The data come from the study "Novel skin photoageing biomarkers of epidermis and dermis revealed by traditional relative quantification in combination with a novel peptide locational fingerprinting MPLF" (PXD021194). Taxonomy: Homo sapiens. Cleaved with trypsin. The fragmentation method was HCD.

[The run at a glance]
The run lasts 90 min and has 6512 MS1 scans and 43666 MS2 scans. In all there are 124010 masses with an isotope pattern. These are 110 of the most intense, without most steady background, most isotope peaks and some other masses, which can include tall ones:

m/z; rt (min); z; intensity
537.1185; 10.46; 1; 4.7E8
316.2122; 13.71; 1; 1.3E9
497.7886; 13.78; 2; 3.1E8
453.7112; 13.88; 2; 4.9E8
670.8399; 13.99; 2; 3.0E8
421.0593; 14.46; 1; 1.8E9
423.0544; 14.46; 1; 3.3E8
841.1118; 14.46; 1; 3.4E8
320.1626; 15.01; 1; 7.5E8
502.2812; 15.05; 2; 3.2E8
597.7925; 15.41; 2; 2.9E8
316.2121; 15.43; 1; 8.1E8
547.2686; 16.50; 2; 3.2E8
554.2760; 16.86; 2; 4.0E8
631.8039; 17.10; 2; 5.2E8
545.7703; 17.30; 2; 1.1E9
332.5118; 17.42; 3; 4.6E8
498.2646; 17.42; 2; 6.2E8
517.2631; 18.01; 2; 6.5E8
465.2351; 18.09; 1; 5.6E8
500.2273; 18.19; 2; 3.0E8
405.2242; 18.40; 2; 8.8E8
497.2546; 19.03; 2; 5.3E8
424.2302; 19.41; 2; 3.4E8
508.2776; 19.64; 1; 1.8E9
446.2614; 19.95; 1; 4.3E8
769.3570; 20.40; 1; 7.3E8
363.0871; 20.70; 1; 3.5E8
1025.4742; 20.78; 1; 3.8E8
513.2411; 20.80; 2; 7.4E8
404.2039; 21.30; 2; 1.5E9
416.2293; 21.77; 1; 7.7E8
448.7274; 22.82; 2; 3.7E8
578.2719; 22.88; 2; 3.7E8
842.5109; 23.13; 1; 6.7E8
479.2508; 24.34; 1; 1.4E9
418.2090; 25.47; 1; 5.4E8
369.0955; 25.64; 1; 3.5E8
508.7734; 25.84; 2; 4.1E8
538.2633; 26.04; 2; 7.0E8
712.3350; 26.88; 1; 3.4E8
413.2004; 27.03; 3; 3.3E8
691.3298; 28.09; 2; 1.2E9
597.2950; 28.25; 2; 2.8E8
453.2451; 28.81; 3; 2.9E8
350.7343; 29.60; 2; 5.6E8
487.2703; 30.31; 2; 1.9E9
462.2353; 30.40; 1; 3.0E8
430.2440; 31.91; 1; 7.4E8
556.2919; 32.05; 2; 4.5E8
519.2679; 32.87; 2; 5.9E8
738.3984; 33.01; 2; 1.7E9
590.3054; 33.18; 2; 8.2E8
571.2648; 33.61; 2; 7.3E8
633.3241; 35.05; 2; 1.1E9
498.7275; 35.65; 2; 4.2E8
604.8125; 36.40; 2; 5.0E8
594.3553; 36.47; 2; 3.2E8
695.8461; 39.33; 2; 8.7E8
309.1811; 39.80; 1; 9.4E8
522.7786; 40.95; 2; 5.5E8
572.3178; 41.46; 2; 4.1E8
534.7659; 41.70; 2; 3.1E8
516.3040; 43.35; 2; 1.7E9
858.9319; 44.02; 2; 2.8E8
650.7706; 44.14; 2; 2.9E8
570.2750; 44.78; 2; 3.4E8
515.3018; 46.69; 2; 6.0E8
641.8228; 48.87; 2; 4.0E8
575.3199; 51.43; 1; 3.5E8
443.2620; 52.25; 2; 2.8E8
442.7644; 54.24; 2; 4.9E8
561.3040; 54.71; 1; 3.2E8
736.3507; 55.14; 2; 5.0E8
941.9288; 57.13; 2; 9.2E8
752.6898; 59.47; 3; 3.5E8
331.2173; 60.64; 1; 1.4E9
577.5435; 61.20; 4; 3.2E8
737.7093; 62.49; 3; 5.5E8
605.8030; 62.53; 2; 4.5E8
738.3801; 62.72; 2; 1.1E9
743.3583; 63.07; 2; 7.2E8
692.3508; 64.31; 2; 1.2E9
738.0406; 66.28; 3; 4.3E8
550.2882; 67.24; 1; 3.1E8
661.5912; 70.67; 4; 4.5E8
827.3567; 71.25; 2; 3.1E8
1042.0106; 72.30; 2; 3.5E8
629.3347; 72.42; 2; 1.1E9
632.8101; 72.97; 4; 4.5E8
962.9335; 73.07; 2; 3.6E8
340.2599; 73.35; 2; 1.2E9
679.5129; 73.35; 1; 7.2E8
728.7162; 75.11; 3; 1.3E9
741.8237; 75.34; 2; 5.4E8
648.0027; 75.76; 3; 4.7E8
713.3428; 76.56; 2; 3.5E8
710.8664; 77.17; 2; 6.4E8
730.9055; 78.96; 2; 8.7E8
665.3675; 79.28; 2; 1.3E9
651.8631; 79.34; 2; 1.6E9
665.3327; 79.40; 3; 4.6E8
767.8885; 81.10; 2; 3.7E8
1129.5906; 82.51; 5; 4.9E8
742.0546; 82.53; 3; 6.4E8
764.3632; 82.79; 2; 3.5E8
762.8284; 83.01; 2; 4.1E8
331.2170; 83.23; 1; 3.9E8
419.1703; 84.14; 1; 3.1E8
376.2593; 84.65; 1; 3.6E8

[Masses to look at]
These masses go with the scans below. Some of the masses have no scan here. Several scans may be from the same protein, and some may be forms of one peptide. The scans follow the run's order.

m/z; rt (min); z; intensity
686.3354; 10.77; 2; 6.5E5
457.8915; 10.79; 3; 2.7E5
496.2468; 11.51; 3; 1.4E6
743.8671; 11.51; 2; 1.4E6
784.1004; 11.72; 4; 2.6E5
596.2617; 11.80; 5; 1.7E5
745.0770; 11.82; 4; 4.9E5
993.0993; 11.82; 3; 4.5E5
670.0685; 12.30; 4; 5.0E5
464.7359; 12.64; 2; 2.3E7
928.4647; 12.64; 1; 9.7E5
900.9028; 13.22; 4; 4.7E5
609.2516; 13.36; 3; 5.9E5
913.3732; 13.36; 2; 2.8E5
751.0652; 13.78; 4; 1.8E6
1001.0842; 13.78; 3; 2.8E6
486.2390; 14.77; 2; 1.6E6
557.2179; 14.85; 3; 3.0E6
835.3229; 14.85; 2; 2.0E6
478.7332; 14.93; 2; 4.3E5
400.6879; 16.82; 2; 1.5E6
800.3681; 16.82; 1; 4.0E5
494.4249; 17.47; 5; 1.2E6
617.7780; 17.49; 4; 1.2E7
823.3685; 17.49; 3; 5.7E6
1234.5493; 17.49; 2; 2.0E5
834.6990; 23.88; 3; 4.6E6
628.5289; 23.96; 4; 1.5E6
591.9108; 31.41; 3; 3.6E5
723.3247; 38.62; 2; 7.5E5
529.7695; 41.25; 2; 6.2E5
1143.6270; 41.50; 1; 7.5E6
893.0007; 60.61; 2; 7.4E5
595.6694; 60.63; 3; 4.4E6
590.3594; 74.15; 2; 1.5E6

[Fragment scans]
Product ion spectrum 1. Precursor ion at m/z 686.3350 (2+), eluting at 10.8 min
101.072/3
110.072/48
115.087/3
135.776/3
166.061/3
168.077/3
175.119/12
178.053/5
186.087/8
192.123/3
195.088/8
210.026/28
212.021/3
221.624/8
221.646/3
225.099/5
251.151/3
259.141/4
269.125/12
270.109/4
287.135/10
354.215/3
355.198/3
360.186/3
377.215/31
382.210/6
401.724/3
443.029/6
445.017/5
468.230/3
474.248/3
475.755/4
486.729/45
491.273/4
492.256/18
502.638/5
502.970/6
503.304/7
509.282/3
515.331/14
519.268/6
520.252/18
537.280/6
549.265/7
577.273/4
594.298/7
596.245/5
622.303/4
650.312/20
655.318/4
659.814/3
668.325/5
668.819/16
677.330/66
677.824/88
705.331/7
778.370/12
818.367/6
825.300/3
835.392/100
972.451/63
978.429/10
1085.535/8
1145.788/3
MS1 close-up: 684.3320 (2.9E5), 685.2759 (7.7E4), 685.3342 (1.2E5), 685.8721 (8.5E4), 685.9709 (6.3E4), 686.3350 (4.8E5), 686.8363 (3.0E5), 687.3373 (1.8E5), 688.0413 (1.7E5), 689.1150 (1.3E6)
Fragment assignments: 175.119 [y1] | 377.215 [y3] | 549.265 [y5] | 650.312 [y6] | 778.370 [y7] | 835.392 [y8] | 972.451 [y9] | 486.729 [y9^2] | 1085.535 [y10] | 622.303 [y12^2] | 186.087 [b2] | 287.135 [b3] | 537.280 [b5] | 594.298 [b6] | 360.186 [y3-NH3] | 818.367 [y8-NH3] | 168.077 [b2-H2O] | 269.125 [b3-H2O] | 270.109 [b3-NH3] | 382.210 [b4-H2O] | 519.268 [b5-H2O] | 520.252 [b5-NH3] | 577.273 [b6-NH3] | 705.331 [b7-NH3] | 978.429 [b10-NH3] | 101.072 [a1] | 259.141 [a3] | 509.282 [a5] | 677.330 [precursor-H2O^2] | 677.824 [precursor-NH3^2] | 195.088 [internal HG] | 251.151 [internal IH] | 110.072 [H immonium]
Top candidate: QGTIHGQTGDTTR (firm, 99%)
Source protein: Filaggrin-2 (FLG2, Q5D862)

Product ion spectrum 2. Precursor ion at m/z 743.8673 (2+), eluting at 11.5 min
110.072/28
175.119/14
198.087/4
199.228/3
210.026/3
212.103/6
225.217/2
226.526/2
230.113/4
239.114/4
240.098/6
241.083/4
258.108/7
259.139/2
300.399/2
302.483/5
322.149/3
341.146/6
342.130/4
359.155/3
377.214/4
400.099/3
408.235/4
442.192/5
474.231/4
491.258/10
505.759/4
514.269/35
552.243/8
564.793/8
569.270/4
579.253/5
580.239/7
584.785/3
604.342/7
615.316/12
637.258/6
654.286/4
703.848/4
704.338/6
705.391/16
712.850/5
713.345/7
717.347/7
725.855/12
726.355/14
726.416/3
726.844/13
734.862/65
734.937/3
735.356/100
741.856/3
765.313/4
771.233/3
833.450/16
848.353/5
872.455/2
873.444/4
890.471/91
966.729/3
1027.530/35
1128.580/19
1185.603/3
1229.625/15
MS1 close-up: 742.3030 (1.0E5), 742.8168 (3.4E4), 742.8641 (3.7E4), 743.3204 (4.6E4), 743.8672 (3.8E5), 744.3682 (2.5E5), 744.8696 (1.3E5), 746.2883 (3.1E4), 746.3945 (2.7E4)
Fragment assignments: 175.119 [y1] | 377.214 [y3] | 491.258 [y4] | 604.342 [y5] | 705.391 [y6] | 833.450 [y7] | 890.471 [y8] | 1027.530 [y9] | 514.269 [y9^2] | 1128.580 [y10] | 564.793 [y10^2] | 1229.625 [y11] | 615.316 [y11^2] | 258.108 [b2] | 359.155 [b3] | 654.286 [b6] | 259.139 [y2-NH3] | 474.231 [y4-NH3] | 872.455 [y8-H2O] | 873.444 [y8-NH3] | 505.759 [y9-NH3^2] | 240.098 [b2-H2O] | 241.083 [b2-NH3] | 341.146 [b3-H2O] | 342.130 [b3-NH3] | 579.253 [b5-H2O] | 580.239 [b5-NH3] | 637.258 [b6-NH3] | 765.313 [b7-NH3] | 230.113 [a2] | 734.862 [precursor-H2O^2] | 735.356 [precursor-NH3^2] | 239.114 [internal TH] | 110.072 [H immonium]
Top candidate: QETTHGQTINTTR (firm, 99%)
Source protein: Filaggrin-2 (FLG2, Q5D862)

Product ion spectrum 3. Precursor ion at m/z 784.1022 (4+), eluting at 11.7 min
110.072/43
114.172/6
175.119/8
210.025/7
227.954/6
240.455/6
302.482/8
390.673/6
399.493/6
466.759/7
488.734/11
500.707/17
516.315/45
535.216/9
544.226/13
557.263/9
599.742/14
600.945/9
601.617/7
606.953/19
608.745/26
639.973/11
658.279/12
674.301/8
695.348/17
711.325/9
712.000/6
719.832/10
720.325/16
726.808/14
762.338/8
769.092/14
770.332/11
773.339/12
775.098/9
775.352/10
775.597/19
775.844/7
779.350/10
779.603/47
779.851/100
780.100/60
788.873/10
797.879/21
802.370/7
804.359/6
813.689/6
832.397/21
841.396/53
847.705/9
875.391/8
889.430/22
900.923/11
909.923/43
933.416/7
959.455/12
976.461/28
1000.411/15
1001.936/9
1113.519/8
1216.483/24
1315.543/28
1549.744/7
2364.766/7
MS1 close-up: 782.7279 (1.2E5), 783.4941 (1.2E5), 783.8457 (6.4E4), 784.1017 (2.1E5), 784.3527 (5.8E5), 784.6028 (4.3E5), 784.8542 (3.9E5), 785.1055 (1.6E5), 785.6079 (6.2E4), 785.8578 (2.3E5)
Fragment assignments: 175.119 [y1] | 695.348 [y6] | 832.397 [y7] | 889.430 [y8] | 976.461 [y9] | 488.734 [y9^2] | 1113.519 [y10] | 557.263 [y10^2] | 719.832 [y13^2] | 797.879 [y15^2] | 841.396 [y16^2] | 909.923 [y17^2] | 606.953 [y17^3] | 959.455 [y18^2] | 639.973 [y18^3] | 712.000 [y20^3] | 779.350 [y22^3] | 711.325 [b7] | 1000.411 [b10] | 500.707 [b10^2] | 544.226 [b11^2] | 1216.483 [b12] | 608.745 [b12^2] | 1315.543 [b13] | 658.279 [b13^2] | 726.808 [b14^2] | 770.332 [b15^2] | 674.301 [b20^3] | 813.689 [b24^3] | 788.873 [y15-H2O^2] | 900.923 [y17-H2O^2] | 390.673 [b8-H2O^2] | 535.216 [b11-H2O^2] | 599.742 [b12-H2O^2] | 1001.936 [b20-H2O^2] | 779.603 [precursor-H2O^4] | 779.851 [precursor-NH3^4] | 110.072 [H immonium] | 780.100 [precursor-NH3^4+i]
Top candidate: RGSGHSESSDSEVHSGVSHTHSGHTYGQAR (firm, 99%)
Source protein: Filaggrin-2 (FLG2, Q5D862)

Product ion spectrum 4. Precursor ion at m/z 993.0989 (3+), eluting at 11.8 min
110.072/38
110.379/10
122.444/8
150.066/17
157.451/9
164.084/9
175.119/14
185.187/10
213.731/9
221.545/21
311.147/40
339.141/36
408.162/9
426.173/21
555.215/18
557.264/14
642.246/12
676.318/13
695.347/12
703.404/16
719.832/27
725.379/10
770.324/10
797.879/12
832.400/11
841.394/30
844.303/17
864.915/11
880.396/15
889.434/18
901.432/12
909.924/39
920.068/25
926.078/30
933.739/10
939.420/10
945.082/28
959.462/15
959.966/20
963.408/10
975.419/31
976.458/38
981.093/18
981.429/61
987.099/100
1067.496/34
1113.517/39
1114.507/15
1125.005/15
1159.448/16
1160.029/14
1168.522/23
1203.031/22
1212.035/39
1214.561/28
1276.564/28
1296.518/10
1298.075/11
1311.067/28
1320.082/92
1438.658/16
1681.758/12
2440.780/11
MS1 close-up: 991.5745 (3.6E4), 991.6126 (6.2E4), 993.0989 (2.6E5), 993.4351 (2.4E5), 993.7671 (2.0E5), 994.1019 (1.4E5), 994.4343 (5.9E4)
Relative to scan 3, this peptide measures about 156.10 Da lighter. Recurring here: scan 3's y9, y10, y10^2, y13^2, y15^2, y16^2, y17^2 and y18^2. Shifted by that mass: scan 3's b7 to 555.215 (b6 here), b10 to 844.303 (b9 here), b13 to 1159.448 (b12 here).
Fragment assignments: 175.119 [y1] | 695.347 [y6] | 832.400 [y7] | 889.434 [y8] | 976.458 [y9] | 1113.517 [y10] | 557.264 [y10^2] | 1214.561 [y11] | 676.318 [y12^2] | 1438.658 [y13] | 719.832 [y13^2] | 797.879 [y15^2] | 841.394 [y16^2] | 909.924 [y17^2] | 959.462 [y18^2] | 1067.496 [y20^2] | 1125.005 [y21^2] | 1168.522 [y22^2] | 1212.035 [y23^2] | 1276.564 [y24^2] | 1320.082 [y25^2] | 926.078 [y26^3] | 945.082 [y27^3] | 339.141 [b4] | 426.173 [b5] | 555.215 [b6] | 642.246 [b7] | 844.303 [b9] | 1159.448 [b12] | 1296.518 [b13] | 770.324 [b16^2] | 1203.031 [y23-H2O^2] | 1311.067 [y25-H2O^2] | 408.162 [b5-H2O] | 311.147 [a4] | 987.099 [precursor-H2O^3] | 110.072 [H immonium] | 959.966 [y18^2+i]
Top candidate: GSGHSESSDSEVHSGVSHTHSGHTYGQAR (firm, 99%)
Source protein: Filaggrin-2 (FLG2, Q5D862)

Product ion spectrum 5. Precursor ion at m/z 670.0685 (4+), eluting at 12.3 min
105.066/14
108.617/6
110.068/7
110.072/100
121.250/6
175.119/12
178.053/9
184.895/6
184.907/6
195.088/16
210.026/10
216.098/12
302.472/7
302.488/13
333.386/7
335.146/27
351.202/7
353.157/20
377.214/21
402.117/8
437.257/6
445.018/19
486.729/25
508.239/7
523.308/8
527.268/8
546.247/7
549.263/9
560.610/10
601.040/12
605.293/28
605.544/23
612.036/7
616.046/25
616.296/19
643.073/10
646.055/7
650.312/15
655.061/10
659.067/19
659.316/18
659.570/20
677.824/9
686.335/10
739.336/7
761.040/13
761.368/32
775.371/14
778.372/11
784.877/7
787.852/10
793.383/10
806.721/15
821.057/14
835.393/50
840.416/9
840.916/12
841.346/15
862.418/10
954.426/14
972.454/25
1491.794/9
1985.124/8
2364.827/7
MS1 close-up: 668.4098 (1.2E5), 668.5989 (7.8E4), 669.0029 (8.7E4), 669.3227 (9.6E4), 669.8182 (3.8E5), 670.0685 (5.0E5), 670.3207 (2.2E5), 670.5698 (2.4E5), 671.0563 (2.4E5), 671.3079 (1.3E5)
Fragment assignments: 175.119 [y1] | 377.214 [y3] | 549.263 [y5] | 650.312 [y6] | 778.372 [y7] | 835.393 [y8] | 972.454 [y9] | 486.729 [y9^2] | 793.383 [y15^2] | 775.371 [y23^3] | 821.057 [y24^3] | 616.046 [y24^4] | 216.098 [b2] | 353.157 [b3] | 841.346 [b9] | 954.426 [b10] | 546.247 [b11^2] | 677.824 [y13-H2O^2] | 784.877 [y15-NH3^2] | 335.146 [b3-H2O] | 787.852 [b16-NH3^2] | 195.088 [internal HG] | 110.072 [H immonium] | 616.296 [y24^4+i]
Top candidate: SQHGESGSAIHGRQ[Deamidated]GTIHGQTGDTTR picked at isotope +1 (good, 90%)
Source protein: Filaggrin-2 (FLG2, Q5D862)

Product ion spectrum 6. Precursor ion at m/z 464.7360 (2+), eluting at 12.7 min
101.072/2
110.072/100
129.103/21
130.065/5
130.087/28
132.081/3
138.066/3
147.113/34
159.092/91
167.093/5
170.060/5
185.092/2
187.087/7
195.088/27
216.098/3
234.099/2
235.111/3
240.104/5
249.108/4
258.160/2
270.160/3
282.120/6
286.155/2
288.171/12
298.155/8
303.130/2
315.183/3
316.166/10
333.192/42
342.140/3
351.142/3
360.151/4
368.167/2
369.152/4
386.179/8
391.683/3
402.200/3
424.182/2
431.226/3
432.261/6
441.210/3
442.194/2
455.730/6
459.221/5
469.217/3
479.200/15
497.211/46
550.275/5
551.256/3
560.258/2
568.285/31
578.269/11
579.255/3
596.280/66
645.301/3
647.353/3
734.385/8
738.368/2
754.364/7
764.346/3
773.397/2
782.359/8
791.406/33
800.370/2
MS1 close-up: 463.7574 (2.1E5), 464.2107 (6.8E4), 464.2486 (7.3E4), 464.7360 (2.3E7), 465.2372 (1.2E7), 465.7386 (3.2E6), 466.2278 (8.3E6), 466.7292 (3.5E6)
Fragment assignments: 147.113 [y1] | 333.192 [y2] | 432.261 [y3] | 647.353 [y5] | 734.385 [y6] | 791.406 [y7] | 195.088 [b2] | 282.120 [b3] | 369.152 [b4] | 497.211 [b5] | 249.108 [b5^2] | 596.280 [b6] | 782.359 [b7] | 391.683 [b7^2] | 129.103 [y1-H2O] | 130.087 [y1-NH3] | 315.183 [y2-H2O] | 316.166 [y2-NH3] | 773.397 [y7-H2O] | 351.142 [b4-H2O] | 479.200 [b5-H2O] | 240.104 [b5-H2O^2] | 578.269 [b6-H2O] | 579.255 [b6-NH3] | 764.346 [b7-H2O] | 167.093 [a2] | 469.217 [a5] | 568.285 [a6] | 754.364 [a7] | 455.730 [precursor-H2O^2] | 216.098 [internal SQ] | 258.160 [internal VW-CO] | 286.155 [internal VW] | 303.130 [internal SSQ] | 360.151 [internal GSSQ] | 402.200 [internal SSQV] | 101.072 [Q immonium] | 110.072 [H immonium] | 159.092 [W immonium]
Top candidate: HGSSQVWK (firm, 99%)
Source protein: Filaggrin-2 (FLG2, Q5D862)

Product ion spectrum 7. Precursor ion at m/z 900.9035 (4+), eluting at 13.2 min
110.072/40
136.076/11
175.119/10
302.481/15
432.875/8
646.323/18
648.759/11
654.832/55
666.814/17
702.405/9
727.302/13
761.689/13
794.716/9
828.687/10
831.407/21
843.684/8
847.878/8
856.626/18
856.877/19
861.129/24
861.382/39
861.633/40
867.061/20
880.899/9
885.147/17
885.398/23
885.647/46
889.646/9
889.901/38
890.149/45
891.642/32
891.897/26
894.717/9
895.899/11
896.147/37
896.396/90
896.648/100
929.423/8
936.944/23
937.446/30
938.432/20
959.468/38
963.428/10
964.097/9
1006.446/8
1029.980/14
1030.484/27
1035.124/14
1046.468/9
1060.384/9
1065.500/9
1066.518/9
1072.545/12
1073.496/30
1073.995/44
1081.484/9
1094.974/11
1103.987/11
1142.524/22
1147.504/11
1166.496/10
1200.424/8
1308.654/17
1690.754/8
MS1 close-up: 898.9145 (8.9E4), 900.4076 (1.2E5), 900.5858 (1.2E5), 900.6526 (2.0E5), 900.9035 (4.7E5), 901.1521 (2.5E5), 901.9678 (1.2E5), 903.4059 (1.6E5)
Fragment assignments: 175.119 [y1] | 646.323 [y6] | 831.407 [y8] | 959.468 [y9] | 1072.545 [y10] | 936.944 [y18^2] | 1029.980 [y19^2] | 1073.496 [y20^2] | 761.689 [y21^3] | 794.716 [y22^3] | 1035.124 [y29^3] | 861.129 [y33^4] | 885.398 [b9] | 1166.496 [b22^2] | 895.899 [precursor-NH3^4] | 110.072 [H immonium] | 861.382 [y33^4+i] | 861.633 [y33^4+2i] | 896.147 [precursor-NH3^4+i] | 896.396 [precursor-NH3^4+2i] | 896.648 [precursor-NH3^4+3i] | 937.446 [y18^2+i] | 1030.484 [y19^2+i] | 1073.995 [y20^2+i]
Top candidate: RGSGHSESSDSEVHSWGSHTHSGHIQGQAGSQQR picked at isotope +3 (good, 90%)
Source protein: Filaggrin-2 (FLG2, Q5D862)

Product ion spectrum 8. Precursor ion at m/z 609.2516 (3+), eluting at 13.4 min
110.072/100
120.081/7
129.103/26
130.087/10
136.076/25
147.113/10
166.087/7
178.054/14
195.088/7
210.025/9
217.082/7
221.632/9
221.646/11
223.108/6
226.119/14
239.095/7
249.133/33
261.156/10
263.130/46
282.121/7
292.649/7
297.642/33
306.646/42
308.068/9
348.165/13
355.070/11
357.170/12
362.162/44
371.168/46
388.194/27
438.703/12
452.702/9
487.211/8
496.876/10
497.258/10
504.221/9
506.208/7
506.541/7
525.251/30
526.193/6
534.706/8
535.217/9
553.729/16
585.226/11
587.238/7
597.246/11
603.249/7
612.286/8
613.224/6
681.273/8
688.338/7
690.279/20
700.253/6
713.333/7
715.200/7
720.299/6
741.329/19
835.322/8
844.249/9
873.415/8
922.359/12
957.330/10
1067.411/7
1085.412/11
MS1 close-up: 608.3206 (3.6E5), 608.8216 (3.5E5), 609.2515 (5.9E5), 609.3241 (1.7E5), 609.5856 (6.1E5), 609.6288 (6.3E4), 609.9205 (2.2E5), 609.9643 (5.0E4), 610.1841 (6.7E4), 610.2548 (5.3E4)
Fragment assignments: 166.087 [y1] | 223.108 [y2] | 504.221 [y5] | 720.299 [y7] | 835.322 [y8] | 922.359 [y9] | 1085.412 [y10] | 388.194 [b4] | 525.251 [b5] | 263.130 [b5^2] | 612.286 [b6] | 306.646 [b6^2] | 741.329 [b7] | 371.168 [b7^2] | 452.702 [b8^2] | 553.729 [b10^2] | 597.246 [b11^2] | 690.279 [b13^2] | 1067.411 [y10-H2O] | 297.642 [b6-H2O^2] | 362.162 [b7-H2O^2] | 487.211 [b9-H2O^2] | 681.273 [b13-H2O^2] | 497.258 [a5] | 713.333 [a7] | 603.249 [precursor-H2O^3] | 195.088 [internal GH] | 217.082 [internal SE] | 282.121 [internal SGH] | 110.072 [H immonium] | 120.081 [F immonium] | 136.076 [Y immonium]
Top candidate: RSSGHSEYSDSEGHSGF (firm, 99%)
Source protein: Filaggrin-2 (FLG2, Q5D862)

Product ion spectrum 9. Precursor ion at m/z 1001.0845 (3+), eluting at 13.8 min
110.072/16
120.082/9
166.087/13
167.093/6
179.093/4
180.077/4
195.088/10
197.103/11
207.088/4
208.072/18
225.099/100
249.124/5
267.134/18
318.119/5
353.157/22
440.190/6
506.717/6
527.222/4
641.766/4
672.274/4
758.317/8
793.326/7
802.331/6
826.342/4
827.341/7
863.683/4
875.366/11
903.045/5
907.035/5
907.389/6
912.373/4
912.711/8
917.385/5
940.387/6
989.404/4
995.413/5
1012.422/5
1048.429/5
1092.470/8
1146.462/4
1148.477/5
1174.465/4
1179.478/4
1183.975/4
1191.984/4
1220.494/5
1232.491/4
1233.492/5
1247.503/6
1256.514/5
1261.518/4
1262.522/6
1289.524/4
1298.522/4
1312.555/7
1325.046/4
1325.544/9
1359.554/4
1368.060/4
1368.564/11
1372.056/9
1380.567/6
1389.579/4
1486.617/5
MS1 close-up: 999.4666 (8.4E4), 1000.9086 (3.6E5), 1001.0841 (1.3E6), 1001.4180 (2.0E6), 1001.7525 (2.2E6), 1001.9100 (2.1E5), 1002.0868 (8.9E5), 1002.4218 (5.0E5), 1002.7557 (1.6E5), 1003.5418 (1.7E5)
Fragment assignments: 166.087 [y1] | 267.134 [y2] | 907.389 [y9] | 1092.470 [y11] | 1312.555 [y13] | 1486.617 [y15] | 995.413 [y21^2] | 1325.046 [y27^2] | 225.099 [b2] | 353.157 [b3] | 440.190 [b4] | 527.222 [b5] | 875.366 [b8] | 1012.422 [b9] | 506.717 [b9^2] | 758.317 [b15^2] | 1368.060 [b28^2] | 249.124 [y2-H2O] | 1380.567 [y28-NH3^2] | 207.088 [b2-H2O] | 672.274 [b6-H2O] | 641.766 [b13-H2O^2] | 1179.478 [b24-H2O^2] | 1359.554 [b28-NH3^2] | 197.103 [a2] | 167.093 [internal HG-CO] | 195.088 [internal HG] | 110.072 [H immonium] | 120.082 [F immonium] | 1325.544 [y27^2+i] | 1368.564 [b28^2+i]
Top candidate: SHQSSYGQHGSGSSQSSGYGQHGSSSGQTF (good, 90%)
Source protein: Filaggrin-2 (FLG2, Q5D862)

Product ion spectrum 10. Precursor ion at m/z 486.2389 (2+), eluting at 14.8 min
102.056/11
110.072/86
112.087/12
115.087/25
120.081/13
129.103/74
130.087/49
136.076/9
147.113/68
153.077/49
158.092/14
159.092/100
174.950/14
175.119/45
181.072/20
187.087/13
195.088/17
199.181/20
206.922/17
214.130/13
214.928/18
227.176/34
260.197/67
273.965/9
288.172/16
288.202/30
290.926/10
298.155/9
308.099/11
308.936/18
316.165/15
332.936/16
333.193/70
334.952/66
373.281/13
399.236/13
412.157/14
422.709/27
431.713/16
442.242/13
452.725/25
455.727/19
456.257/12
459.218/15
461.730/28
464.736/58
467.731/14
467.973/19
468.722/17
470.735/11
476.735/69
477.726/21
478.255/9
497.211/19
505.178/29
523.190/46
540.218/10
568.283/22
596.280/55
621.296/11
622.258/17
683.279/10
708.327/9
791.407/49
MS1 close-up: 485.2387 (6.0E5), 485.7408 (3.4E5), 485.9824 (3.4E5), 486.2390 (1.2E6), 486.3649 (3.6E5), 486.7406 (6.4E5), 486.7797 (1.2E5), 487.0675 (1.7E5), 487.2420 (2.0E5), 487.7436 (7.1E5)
Against scan 6, this peptide measures about 43.01 Da heavier. Shared peaks include scan 6's y1, y2 and y7. Moved by the same mass: that scan's b4 to 412.157, b5 to 540.218.
Fragment assignments: 147.113 [y1] | 333.193 [y2] | 791.407 [y7] | 181.072 [b1] | 412.157 [b4] | 540.218 [b5] | 129.103 [y1-H2O] | 130.087 [y1-NH3] | 316.165 [y2-NH3] | 523.190 [b5-NH3] | 622.258 [b6-NH3] | 153.077 [a1] | 477.726 [precursor-NH3^2] | 110.072 [H immonium] | 159.092 [W immonium]
Top candidate: [Carbamyl]-HGSSQVWK (good, 90%)
Source protein: Filaggrin-2 (FLG2, Q5D862)

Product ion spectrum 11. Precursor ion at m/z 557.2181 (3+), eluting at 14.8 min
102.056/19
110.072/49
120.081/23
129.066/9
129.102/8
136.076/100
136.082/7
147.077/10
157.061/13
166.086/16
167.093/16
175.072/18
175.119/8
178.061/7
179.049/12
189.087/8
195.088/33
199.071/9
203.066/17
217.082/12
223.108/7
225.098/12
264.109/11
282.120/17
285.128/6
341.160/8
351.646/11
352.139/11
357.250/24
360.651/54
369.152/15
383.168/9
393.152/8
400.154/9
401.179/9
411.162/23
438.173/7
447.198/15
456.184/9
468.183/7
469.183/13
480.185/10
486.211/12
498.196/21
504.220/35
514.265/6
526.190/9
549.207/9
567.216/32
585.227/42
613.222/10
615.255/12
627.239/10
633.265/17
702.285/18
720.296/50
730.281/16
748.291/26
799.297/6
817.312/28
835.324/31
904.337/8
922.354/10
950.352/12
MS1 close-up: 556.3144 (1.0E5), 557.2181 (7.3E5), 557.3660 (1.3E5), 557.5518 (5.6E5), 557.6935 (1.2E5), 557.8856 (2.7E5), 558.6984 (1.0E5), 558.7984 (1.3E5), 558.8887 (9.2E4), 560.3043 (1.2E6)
Compared with scan 8, the neutral mass is about 156.10 Da lighter. The peaks in common include scan 8's y1, y2, y5, y7 and y9. Moved by the same mass: scan 8's b5 to 369.152 (b4 here), b6 to 456.184 (b5 here), b7 to 585.227 (b6 here).
Fragment assignments: 166.086 [y1] | 223.108 [y2] | 447.198 [y4] | 504.220 [y5] | 633.265 [y6] | 720.296 [y7] | 360.651 [y7^2] | 922.354 [y9] | 175.072 [b2] | 369.152 [b4] | 456.184 [b5] | 585.227 [b6] | 748.291 [b7] | 835.324 [b8] | 950.352 [b9] | 486.211 [y5-H2O] | 615.255 [y6-H2O] | 702.285 [y7-H2O] | 351.646 [y7-H2O^2] | 904.337 [y9-H2O] | 157.061 [b2-H2O] | 438.173 [b5-H2O] | 567.216 [b6-H2O] | 730.281 [b7-H2O] | 817.312 [b8-H2O] | 147.077 [a2] | 341.160 [a4] | 167.093 [internal GH-CO] | 189.087 [internal SE-CO] | 195.088 [internal GH] | 199.071 [internal SE-H2O] | 203.066 [internal SD] | 217.082 [internal SE] | 225.098 [internal HS] | 264.109 [internal SGH-H2O] | 282.120 [internal SGH] | 411.162 [internal GHSE] | 102.056 [E immonium] | 110.072 [H immonium] | 120.081 [F immonium] | 136.076 [Y immonium]
Top candidate: SSGHSEYSDSEGHSGF (firm, 99%)
Source protein: Filaggrin-2 (FLG2, Q5D862)

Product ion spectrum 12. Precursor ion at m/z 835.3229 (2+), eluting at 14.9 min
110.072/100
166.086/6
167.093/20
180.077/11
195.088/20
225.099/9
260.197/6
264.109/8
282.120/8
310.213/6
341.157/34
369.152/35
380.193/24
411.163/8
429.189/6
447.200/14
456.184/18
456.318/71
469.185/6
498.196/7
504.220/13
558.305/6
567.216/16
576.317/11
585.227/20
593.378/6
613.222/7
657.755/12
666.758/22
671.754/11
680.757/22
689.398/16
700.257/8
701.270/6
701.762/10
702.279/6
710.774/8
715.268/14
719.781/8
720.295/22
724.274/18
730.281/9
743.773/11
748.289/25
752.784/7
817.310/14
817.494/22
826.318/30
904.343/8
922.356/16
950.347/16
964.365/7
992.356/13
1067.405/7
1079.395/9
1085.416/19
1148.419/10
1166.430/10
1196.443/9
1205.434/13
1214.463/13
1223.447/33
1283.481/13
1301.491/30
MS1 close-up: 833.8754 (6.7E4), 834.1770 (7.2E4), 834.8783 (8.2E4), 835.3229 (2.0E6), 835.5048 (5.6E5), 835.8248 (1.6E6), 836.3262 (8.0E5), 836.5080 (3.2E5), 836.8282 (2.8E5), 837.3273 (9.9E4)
Same neutral mass as scan 11, in a different charge state and at about the same time. Recurring here: that scan's b6, b7, b9, y1, y4, y5, y7 and y9.
Fragment assignments: 166.086 [y1] | 447.200 [y4] | 504.220 [y5] | 720.295 [y7] | 922.356 [y9] | 1085.416 [y10] | 1214.463 [y11] | 1301.491 [y12] | 719.781 [y13^2] | 369.152 [b4] | 456.184 [b5] | 585.227 [b6] | 748.289 [b7] | 950.347 [b9] | 1166.430 [b11] | 1223.447 [b12] | 680.757 [b13^2] | 724.274 [b14^2] | 752.784 [b15^2] | 429.189 [y4-H2O] | 702.279 [y7-H2O] | 904.343 [y9-H2O] | 1067.405 [y10-H2O] | 1196.443 [y11-H2O] | 1283.481 [y12-H2O] | 710.774 [y13-H2O^2] | 567.216 [b6-H2O] | 730.281 [b7-H2O] | 817.310 [b8-H2O] | 1148.419 [b11-H2O] | 1205.434 [b12-H2O] | 671.754 [b13-H2O^2] | 715.268 [b14-H2O^2] | 743.773 [b15-H2O^2] | 341.157 [a4] | 826.318 [precursor-H2O^2] | 167.093 [internal GH-CO] | 195.088 [internal GH] | 225.099 [internal HS] | 264.109 [internal SGH-H2O] | 282.120 [internal SGH] | 411.163 [internal GHSE] | 110.072 [H immonium]
Top candidate: SSGHSEYSDSEGHSGF (firm, 99%)
Source protein: Filaggrin-2 (FLG2, Q5D862)

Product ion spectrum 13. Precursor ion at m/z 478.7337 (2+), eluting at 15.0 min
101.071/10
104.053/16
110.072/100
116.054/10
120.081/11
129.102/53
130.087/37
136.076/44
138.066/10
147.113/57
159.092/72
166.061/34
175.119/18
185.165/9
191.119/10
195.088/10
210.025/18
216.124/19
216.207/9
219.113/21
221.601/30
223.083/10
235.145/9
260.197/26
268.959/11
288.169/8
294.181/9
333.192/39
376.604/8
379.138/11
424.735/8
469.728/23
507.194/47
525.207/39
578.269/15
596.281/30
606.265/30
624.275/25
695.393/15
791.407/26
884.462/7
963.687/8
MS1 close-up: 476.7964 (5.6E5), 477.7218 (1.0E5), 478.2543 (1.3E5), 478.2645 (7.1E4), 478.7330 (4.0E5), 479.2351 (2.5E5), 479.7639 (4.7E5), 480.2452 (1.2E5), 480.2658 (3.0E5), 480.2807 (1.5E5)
Relative to scan 6, this peptide measures about 28.00 Da heavier. Shared peaks include scan 6's y1, y2 and y7. Moved by the same mass: that scan's b2 to 223.083, b5 to 525.207, b6 to 624.275.
Fragment assignments: 147.113 [y1] | 333.192 [y2] | 791.407 [y7] | 166.061 [b1] | 223.083 [b2] | 525.207 [b5] | 624.275 [b6] | 129.102 [y1-H2O] | 130.087 [y1-NH3] | 379.138 [b4-H2O] | 507.194 [b5-H2O] | 606.265 [b6-H2O] | 138.066 [a1] | 195.088 [a2] | 596.281 [a6] | 469.728 [precursor-H2O^2] | 101.071 [Q immonium] | 110.072 [H immonium] | 159.092 [W immonium]
Top candidate: [Formyl]-HGSSQVWK (good, 90%)
Source protein: Filaggrin-2 (FLG2, Q5D862)

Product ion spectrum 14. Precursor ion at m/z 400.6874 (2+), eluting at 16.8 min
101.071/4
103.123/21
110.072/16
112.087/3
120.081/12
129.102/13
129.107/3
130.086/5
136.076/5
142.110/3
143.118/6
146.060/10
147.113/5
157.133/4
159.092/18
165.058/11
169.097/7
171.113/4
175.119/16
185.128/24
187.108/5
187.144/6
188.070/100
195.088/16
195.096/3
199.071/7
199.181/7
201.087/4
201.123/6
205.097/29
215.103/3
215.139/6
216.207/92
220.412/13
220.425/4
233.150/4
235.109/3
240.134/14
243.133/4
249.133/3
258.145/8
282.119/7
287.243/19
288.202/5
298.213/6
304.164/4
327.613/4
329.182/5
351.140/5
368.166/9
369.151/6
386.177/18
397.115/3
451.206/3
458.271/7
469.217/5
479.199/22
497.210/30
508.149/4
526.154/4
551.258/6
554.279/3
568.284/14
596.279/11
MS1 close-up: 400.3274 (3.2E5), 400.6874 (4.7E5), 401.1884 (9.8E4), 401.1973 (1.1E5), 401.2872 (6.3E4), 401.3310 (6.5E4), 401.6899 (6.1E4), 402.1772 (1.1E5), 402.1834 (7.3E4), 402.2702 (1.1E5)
Against scan 6, this peptide measures about 128.10 Da lighter. Shared peaks include scan 6's b2, b3, b4, b5 and b6. Shifted by that mass: scan 6's y2 to 205.097 (y1 here), y3 to 304.164 (y2 here).
Fragment assignments: 205.097 [y1] | 304.164 [y2] | 195.088 [b2] | 282.119 [b3] | 369.151 [b4] | 497.210 [b5] | 596.279 [b6] | 351.140 [b4-H2O] | 479.199 [b5-H2O] | 469.217 [a5] | 568.284 [a6] | 101.071 [Q immonium] | 110.072 [H immonium] | 159.092 [W immonium]
Top candidate: HGSSQVW (firm, 98%)
Source protein: Filaggrin-2 (FLG2, Q5D862)

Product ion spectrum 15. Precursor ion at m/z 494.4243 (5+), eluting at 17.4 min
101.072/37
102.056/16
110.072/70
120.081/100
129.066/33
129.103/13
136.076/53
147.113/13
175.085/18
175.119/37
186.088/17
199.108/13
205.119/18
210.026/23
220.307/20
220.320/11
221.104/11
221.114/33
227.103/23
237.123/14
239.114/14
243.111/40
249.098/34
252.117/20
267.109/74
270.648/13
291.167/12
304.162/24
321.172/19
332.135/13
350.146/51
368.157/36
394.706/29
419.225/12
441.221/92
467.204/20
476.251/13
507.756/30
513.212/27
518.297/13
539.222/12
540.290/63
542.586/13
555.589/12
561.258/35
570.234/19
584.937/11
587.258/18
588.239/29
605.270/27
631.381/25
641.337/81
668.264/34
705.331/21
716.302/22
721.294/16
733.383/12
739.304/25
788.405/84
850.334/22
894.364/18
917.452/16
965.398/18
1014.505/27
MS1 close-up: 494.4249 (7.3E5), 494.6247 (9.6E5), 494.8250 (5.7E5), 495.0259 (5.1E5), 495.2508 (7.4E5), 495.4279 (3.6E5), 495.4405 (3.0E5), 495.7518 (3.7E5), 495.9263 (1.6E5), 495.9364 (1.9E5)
Fragment assignments: 175.119 [y1] | 304.162 [y2] | 441.221 [y3] | 221.114 [y3^2] | 540.290 [y4] | 270.648 [y4^2] | 641.337 [y5] | 321.172 [y5^2] | 788.405 [y6] | 394.706 [y6^2] | 917.452 [y7] | 1014.505 [y8] | 507.756 [y8^2] | 705.331 [y11^2] | 561.258 [y14^3] | 584.937 [y15^3] | 267.109 [b2] | 368.157 [b3] | 588.239 [b5] | 716.302 [b6] | 249.098 [b2-H2O] | 350.146 [b3-H2O] | 513.212 [b4-H2O] | 570.234 [b5-H2O] | 102.056 [a1] | 239.114 [a2] | 129.066 [internal AG] | 186.088 [internal GQ] | 199.108 [internal EP-CO] | 227.103 [internal EP] | 101.072 [Q immonium] | 110.072 [H immonium] | 120.081 [F immonium] | 136.076 [Y immonium]
Top candidate: EHTYGQAGSQHEEPEFTVHER (firm, 99%)
Source protein: Filaggrin-2 (FLG2, Q5D862)

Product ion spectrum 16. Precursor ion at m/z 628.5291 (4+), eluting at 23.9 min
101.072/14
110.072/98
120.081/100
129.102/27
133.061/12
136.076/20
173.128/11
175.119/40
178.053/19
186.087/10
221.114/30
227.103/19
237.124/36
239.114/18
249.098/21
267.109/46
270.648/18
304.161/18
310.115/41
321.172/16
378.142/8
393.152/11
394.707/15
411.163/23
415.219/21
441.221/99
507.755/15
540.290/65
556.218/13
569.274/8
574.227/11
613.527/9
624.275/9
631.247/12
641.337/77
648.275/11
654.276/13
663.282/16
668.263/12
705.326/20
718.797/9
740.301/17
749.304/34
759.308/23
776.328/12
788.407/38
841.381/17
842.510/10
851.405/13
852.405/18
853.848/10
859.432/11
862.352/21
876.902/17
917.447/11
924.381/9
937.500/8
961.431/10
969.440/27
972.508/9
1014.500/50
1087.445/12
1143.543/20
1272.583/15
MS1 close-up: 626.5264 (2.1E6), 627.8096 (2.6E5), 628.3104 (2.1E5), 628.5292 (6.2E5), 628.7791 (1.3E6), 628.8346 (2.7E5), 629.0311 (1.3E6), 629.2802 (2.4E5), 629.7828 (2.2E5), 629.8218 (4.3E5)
Compared with scan 15, this peptide measures about 43.00 Da heavier. The peaks in common include that scan's y5, y5^2, y6, y6^2, y7, y8, y8^2 and y11^2. Moved by the same mass: that scan's b2 to 310.115, b3 to 411.163, b5 to 631.247, b6 to 759.308.
Fragment assignments: 175.119 [y1] | 304.161 [y2] | 441.221 [y3] | 221.114 [y3^2] | 540.290 [y4] | 270.648 [y4^2] | 641.337 [y5] | 321.172 [y5^2] | 788.407 [y6] | 394.707 [y6^2] | 917.447 [y7] | 1014.500 [y8] | 507.755 [y8^2] | 1143.543 [y9] | 1272.583 [y10] | 705.326 [y11^2] | 841.381 [y14^2] | 876.902 [y15^2] | 969.440 [y17^2] | 310.115 [b2] | 411.163 [b3] | 574.227 [b4] | 631.247 [b5] | 759.308 [b6] | 749.304 [b13^2] | 862.352 [b15^2] | 393.152 [b3-H2O] | 556.218 [b4-H2O] | 740.301 [b13-H2O^2] | 624.275 [precursor-NH3^4] | 186.087 [internal GQ] | 227.103 [internal EP] | 239.114 [internal HT] | 249.098 [internal HE-H2O] | 267.109 [internal HE] | 101.072 [Q immonium] | 110.072 [H immonium] | 120.081 [F immonium] | 136.076 [Y immonium]
Top candidate: [Carbamyl]-EHTYGQAGSQHEEPEFTVHER (good, 85%) / none of these (speculative, 15%)
Source protein: Filaggrin-2 (FLG2, Q5D862)

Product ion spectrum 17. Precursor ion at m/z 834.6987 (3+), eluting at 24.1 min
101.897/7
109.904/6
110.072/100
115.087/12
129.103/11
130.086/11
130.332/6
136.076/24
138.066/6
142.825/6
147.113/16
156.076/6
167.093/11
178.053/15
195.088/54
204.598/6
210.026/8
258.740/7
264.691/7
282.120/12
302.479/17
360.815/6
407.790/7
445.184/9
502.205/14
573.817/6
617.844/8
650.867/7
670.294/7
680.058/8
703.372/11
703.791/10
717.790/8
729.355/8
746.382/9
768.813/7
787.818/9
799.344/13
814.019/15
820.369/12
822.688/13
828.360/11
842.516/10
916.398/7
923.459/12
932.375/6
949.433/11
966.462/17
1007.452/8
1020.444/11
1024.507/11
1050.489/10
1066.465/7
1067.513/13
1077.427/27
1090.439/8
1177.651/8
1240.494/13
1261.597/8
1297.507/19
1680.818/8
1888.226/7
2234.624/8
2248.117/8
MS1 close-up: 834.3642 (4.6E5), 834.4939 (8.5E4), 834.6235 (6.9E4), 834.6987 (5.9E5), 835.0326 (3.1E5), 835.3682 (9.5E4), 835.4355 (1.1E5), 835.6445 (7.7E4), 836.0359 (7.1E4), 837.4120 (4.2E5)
Fragment assignments: 147.113 [y1] | 195.088 [b2] | 282.120 [b3] | 445.184 [b4] | 502.205 [b5] | 670.294 [b7] | 799.344 [b8] | 1077.427 [b10] | 1240.494 [b11] | 1297.507 [b12] | 717.790 [b13^2] | 129.103 [y1-H2O] | 130.086 [y1-NH3] | 787.818 [b15-H2O^2] | 1090.439 [b22-H2O^2] | 167.093 [a2] | 828.360 [precursor-NH3^3] | 110.072 [H immonium] | 136.076 [Y immonium]
Top candidate: HGSYGPAEYDYGHTGYGPSGGSRK picked at isotope +2 (good, 90%)
Source protein: Filaggrin-2 (FLG2, Q5D862)

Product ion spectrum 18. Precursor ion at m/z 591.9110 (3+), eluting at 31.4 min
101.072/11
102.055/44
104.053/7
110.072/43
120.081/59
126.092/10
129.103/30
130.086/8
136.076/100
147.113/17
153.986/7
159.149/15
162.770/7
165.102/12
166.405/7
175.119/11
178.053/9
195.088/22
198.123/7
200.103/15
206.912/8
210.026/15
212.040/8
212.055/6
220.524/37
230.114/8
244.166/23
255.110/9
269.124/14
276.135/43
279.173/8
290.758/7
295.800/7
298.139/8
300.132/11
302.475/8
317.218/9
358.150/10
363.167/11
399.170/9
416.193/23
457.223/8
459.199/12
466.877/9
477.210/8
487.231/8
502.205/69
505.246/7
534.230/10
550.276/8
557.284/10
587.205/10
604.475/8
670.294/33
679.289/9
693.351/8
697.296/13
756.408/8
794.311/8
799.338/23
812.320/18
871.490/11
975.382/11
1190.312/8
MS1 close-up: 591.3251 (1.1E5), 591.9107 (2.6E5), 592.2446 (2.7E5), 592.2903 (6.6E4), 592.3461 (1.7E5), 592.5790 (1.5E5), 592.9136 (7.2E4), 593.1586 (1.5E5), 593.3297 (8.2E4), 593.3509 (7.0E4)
Fragment assignments: 477.210 [y4] | 534.230 [y5] | 697.296 [y6] | 812.320 [y7] | 975.382 [y8] | 195.088 [b2] | 502.205 [b5] | 300.132 [b6^2] | 670.294 [b7] | 799.338 [b8] | 459.199 [y4-H2O] | 679.289 [y6-H2O] | 794.311 [y7-H2O] | 298.139 [internal PAE] | 358.150 [internal YGH] | 102.055 [E immonium] | 110.072 [H immonium] | 136.076 [Y immonium]
Top candidate: HGSYGPAEYDYGHTGY (firm, 99%)
Source protein: Filaggrin-2 (FLG2, Q5D862)

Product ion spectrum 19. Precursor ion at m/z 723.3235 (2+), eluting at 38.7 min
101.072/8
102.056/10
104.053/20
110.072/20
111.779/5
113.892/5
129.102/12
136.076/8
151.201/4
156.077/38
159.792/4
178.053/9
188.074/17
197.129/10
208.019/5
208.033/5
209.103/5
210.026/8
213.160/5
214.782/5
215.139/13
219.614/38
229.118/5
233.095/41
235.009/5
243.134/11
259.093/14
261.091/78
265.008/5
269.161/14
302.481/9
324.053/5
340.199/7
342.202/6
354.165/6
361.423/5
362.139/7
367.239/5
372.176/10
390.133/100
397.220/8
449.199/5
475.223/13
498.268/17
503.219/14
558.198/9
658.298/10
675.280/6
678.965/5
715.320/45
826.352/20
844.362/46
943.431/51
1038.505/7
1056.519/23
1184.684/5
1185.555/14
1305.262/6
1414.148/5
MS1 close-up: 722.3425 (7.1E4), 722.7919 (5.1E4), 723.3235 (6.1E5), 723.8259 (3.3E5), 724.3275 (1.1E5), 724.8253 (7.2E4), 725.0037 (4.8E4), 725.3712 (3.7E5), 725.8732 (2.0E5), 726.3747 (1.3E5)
Fragment assignments: 156.077 [y1] | 269.161 [y2] | 340.199 [y3] | 397.220 [y4] | 498.268 [y5] | 658.298 [y6] | 715.320 [y7] | 844.362 [y8] | 943.431 [y9] | 1056.519 [y10] | 1185.555 [y11] | 261.091 [b2] | 390.133 [b3] | 503.219 [b4] | 826.352 [y8-H2O] | 1038.505 [y10-H2O] | 233.095 [a2] | 362.139 [a3] | 475.223 [a4] | 213.160 [internal IV] | 215.139 [internal EI-CO] | 229.118 [internal VE] | 243.134 [internal EI] | 259.093 [internal EE] | 342.202 [internal EIV] | 354.165 [internal EEI-H2O] | 372.176 [internal EEI] | 102.056 [E immonium] | 104.053 [M immonium] | 110.072 [H immonium]
Top candidate: MEEIVEGC[Carbamidomethyl]TGALH (firm, 99%)
Source protein: Junction plakoglobin (JUP, P14923) (or a close relative)

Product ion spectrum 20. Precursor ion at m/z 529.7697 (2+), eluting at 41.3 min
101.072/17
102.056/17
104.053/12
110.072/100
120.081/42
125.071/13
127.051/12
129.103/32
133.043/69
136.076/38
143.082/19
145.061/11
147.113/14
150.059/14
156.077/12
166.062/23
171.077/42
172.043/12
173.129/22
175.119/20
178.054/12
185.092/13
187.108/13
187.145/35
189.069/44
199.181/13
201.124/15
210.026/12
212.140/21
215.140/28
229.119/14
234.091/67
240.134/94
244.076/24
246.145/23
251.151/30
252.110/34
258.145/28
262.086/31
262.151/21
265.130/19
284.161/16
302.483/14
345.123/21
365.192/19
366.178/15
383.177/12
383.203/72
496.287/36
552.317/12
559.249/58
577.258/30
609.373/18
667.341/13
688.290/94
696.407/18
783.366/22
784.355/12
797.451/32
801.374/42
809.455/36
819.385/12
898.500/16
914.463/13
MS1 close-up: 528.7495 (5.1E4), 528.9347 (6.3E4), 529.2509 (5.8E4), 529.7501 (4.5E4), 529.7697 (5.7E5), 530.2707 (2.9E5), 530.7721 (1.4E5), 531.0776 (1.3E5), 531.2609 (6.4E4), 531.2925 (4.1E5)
Fragment assignments: 246.145 [y2] | 383.203 [y3] | 496.287 [y4] | 609.373 [y5] | 696.407 [y6] | 797.451 [y7] | 898.500 [y8] | 262.086 [b2] | 229.119 [y2-NH3] | 365.192 [y3-H2O] | 366.178 [y3-NH3] | 240.134 [y4-NH3^2] | 244.076 [b2-H2O] | 345.123 [b3-H2O] | 133.043 [a1] | 234.091 [a2] | 110.072 [H immonium]
Top candidate: C[Carbamidomethyl]TTSILHNL (firm, 99%)
Source protein: Junction plakoglobin (JUP, P14923)

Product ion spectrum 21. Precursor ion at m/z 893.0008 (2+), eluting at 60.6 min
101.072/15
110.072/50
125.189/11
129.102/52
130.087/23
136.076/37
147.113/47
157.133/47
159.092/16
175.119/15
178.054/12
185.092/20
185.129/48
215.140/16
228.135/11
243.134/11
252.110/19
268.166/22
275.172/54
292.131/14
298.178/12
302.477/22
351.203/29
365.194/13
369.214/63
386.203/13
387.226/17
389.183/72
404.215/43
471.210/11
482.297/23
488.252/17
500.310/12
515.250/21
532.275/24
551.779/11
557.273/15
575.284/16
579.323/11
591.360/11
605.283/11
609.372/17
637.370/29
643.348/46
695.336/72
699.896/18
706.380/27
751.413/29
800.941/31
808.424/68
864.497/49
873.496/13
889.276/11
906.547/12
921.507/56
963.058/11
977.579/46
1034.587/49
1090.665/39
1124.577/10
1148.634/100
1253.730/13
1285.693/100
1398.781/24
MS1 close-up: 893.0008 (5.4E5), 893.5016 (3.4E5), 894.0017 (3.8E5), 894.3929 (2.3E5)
Fragment assignments: 147.113 [y1] | 275.172 [y3] | 404.215 [y4] | 532.275 [y5] | 695.336 [y6] | 808.424 [y7] | 921.507 [y8] | 1034.587 [y9] | 1148.634 [y10] | 1285.693 [y11] | 643.348 [y11^2] | 1398.781 [y12] | 699.896 [y12^2] | 800.941 [y14^2] | 185.129 [b2] | 387.226 [b4] | 500.310 [b5] | 637.370 [b6] | 751.413 [b7] | 864.497 [b8] | 977.579 [b9] | 1090.665 [b10] | 1253.730 [b11] | 129.102 [y1-H2O] | 130.087 [y1-NH3] | 386.203 [y4-H2O] | 515.250 [y5-NH3] | 268.166 [b3-H2O] | 369.214 [b4-H2O] | 482.297 [b5-H2O] | 157.133 [a2] | 609.372 [a6] | 215.140 [internal IT] | 228.135 [internal NL] | 252.110 [internal HN] | 292.131 [internal YQ] | 365.194 [internal LHN] | 101.072 [Q immonium] | 110.072 [H immonium] | 136.076 [Y immonium]
Top candidate: AITTLHNLLLYQEGAK (firm, 99%)
Source protein: Junction plakoglobin (JUP, P14923)

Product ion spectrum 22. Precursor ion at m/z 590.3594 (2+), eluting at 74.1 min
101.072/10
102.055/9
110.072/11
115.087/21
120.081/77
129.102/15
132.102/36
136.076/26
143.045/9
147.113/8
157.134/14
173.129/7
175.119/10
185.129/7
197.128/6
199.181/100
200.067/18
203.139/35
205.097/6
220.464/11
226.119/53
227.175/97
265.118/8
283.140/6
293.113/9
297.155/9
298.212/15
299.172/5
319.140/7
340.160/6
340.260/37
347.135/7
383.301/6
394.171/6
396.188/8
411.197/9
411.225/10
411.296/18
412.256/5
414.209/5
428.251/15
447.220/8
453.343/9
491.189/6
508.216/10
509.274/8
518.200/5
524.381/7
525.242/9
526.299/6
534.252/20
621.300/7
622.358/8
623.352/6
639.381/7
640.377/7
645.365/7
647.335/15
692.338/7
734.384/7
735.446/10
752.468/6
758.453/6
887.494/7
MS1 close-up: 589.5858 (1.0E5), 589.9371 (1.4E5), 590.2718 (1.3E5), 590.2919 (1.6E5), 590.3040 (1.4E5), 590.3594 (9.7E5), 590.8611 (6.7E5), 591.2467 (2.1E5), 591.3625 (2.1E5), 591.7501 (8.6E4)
Fragment assignments: 132.102 [y1] | 203.139 [y2] | 428.251 [y4] | 227.175 [b2] | 340.260 [b3] | 453.343 [b4] | 524.381 [b5] | 752.468 [b8] | 185.129 [y2-H2O] | 411.225 [y4-NH3] | 735.446 [b8-NH3] | 199.181 [a2] | 283.140 [internal GPQ] | 297.155 [internal PQA] | 298.212 [internal ILA] | 299.172 [internal LAN] | 340.160 [internal GGPQ] | 411.296 [internal IILA] | 412.256 [internal ILAN] | 101.072 [Q immonium]
Top candidate: LIILANGGPQAL (firm, 99%)
Source protein: Junction plakoglobin (JUP, P14923)

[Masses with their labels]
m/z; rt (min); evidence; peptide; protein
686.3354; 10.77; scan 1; QGTIHGQTGDTTR; FLG2
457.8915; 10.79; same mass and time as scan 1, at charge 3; QGTIHGQTGDTTR; FLG2
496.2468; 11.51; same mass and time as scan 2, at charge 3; QETTHGQTINTTR; FLG2
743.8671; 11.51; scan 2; QETTHGQTINTTR; FLG2
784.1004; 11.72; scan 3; RGSGHSESSDSEVHSGVSHTHSGHTYGQAR; FLG2
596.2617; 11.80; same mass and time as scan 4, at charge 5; GSGHSESSDSEVHSGVSHTHSGHTYGQAR; FLG2
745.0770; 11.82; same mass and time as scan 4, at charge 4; GSGHSESSDSEVHSGVSHTHSGHTYGQAR; FLG2
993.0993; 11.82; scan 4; GSGHSESSDSEVHSGVSHTHSGHTYGQAR; FLG2
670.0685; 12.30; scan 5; SQHGESGSAIHGRQ[Deamidated]GTIHGQTGDTTR picked at isotope +1; FLG2
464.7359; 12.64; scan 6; HGSSQVWK; FLG2
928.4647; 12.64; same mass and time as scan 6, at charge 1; HGSSQVWK; FLG2
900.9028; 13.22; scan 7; RGSGHSESSDSEVHSWGSHTHSGHIQGQAGSQQR picked at isotope +3; FLG2
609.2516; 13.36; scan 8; RSSGHSEYSDSEGHSGF; FLG2
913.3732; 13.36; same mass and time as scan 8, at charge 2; RSSGHSEYSDSEGHSGF; FLG2
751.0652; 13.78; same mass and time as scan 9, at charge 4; SHQSSYGQHGSGSSQSSGYGQHGSSSGQTF; FLG2
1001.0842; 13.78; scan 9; SHQSSYGQHGSGSSQSSGYGQHGSSSGQTF; FLG2
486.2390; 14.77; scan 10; [Carbamyl]-HGSSQVWK; FLG2
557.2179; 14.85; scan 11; SSGHSEYSDSEGHSGF; FLG2
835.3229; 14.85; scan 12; SSGHSEYSDSEGHSGF; FLG2
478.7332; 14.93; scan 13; [Formyl]-HGSSQVWK; FLG2
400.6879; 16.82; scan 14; HGSSQVW; FLG2
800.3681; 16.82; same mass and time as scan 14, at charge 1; HGSSQVW; FLG2
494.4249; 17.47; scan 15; EHTYGQAGSQHEEPEFTVHER; FLG2
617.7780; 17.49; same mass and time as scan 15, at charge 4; EHTYGQAGSQHEEPEFTVHER; FLG2
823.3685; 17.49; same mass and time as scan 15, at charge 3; EHTYGQAGSQHEEPEFTVHER; FLG2
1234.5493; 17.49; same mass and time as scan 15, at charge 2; EHTYGQAGSQHEEPEFTVHER; FLG2
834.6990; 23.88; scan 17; HGSYGPAEYDYGHTGYGPSGGSRK picked at isotope +2; FLG2
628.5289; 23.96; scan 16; [Carbamyl]-EHTYGQAGSQHEEPEFTVHER; FLG2
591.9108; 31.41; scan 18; HGSYGPAEYDYGHTGY; FLG2
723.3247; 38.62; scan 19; MEEIVEGC[Carbamidomethyl]TGALH; JUP (or a close relative)
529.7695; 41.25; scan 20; C[Carbamidomethyl]TTSILHNL; JUP
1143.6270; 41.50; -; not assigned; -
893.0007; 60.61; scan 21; AITTLHNLLLYQEGAK; JUP
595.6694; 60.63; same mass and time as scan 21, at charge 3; AITTLHNLLLYQEGAK; JUP
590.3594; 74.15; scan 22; LIILANGGPQAL; JUP

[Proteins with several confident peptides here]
- Scans 1, 2, 3, 4, 5, 6, 7, 8, 9, 10, 11, 12, 13, 14, 15, 16, 17 and 18: 14 peptides of Filaggrin-2 (FLG2, Q5D862). These scans cover residues 917-946, 1236-1248, 1596-1616, 1799-1815, 2101-2156, 2251-2284 and 2338-2369 of its 2391 residues.
- Scans 19, 20, 21 and 22: 4 peptides of Junction plakoglobin (JUP, P14923). These scans cover residues 204-212, 246-261, 304-315 and 556-568 of its 745 residues. 1 of the peptides could also come from a close relative.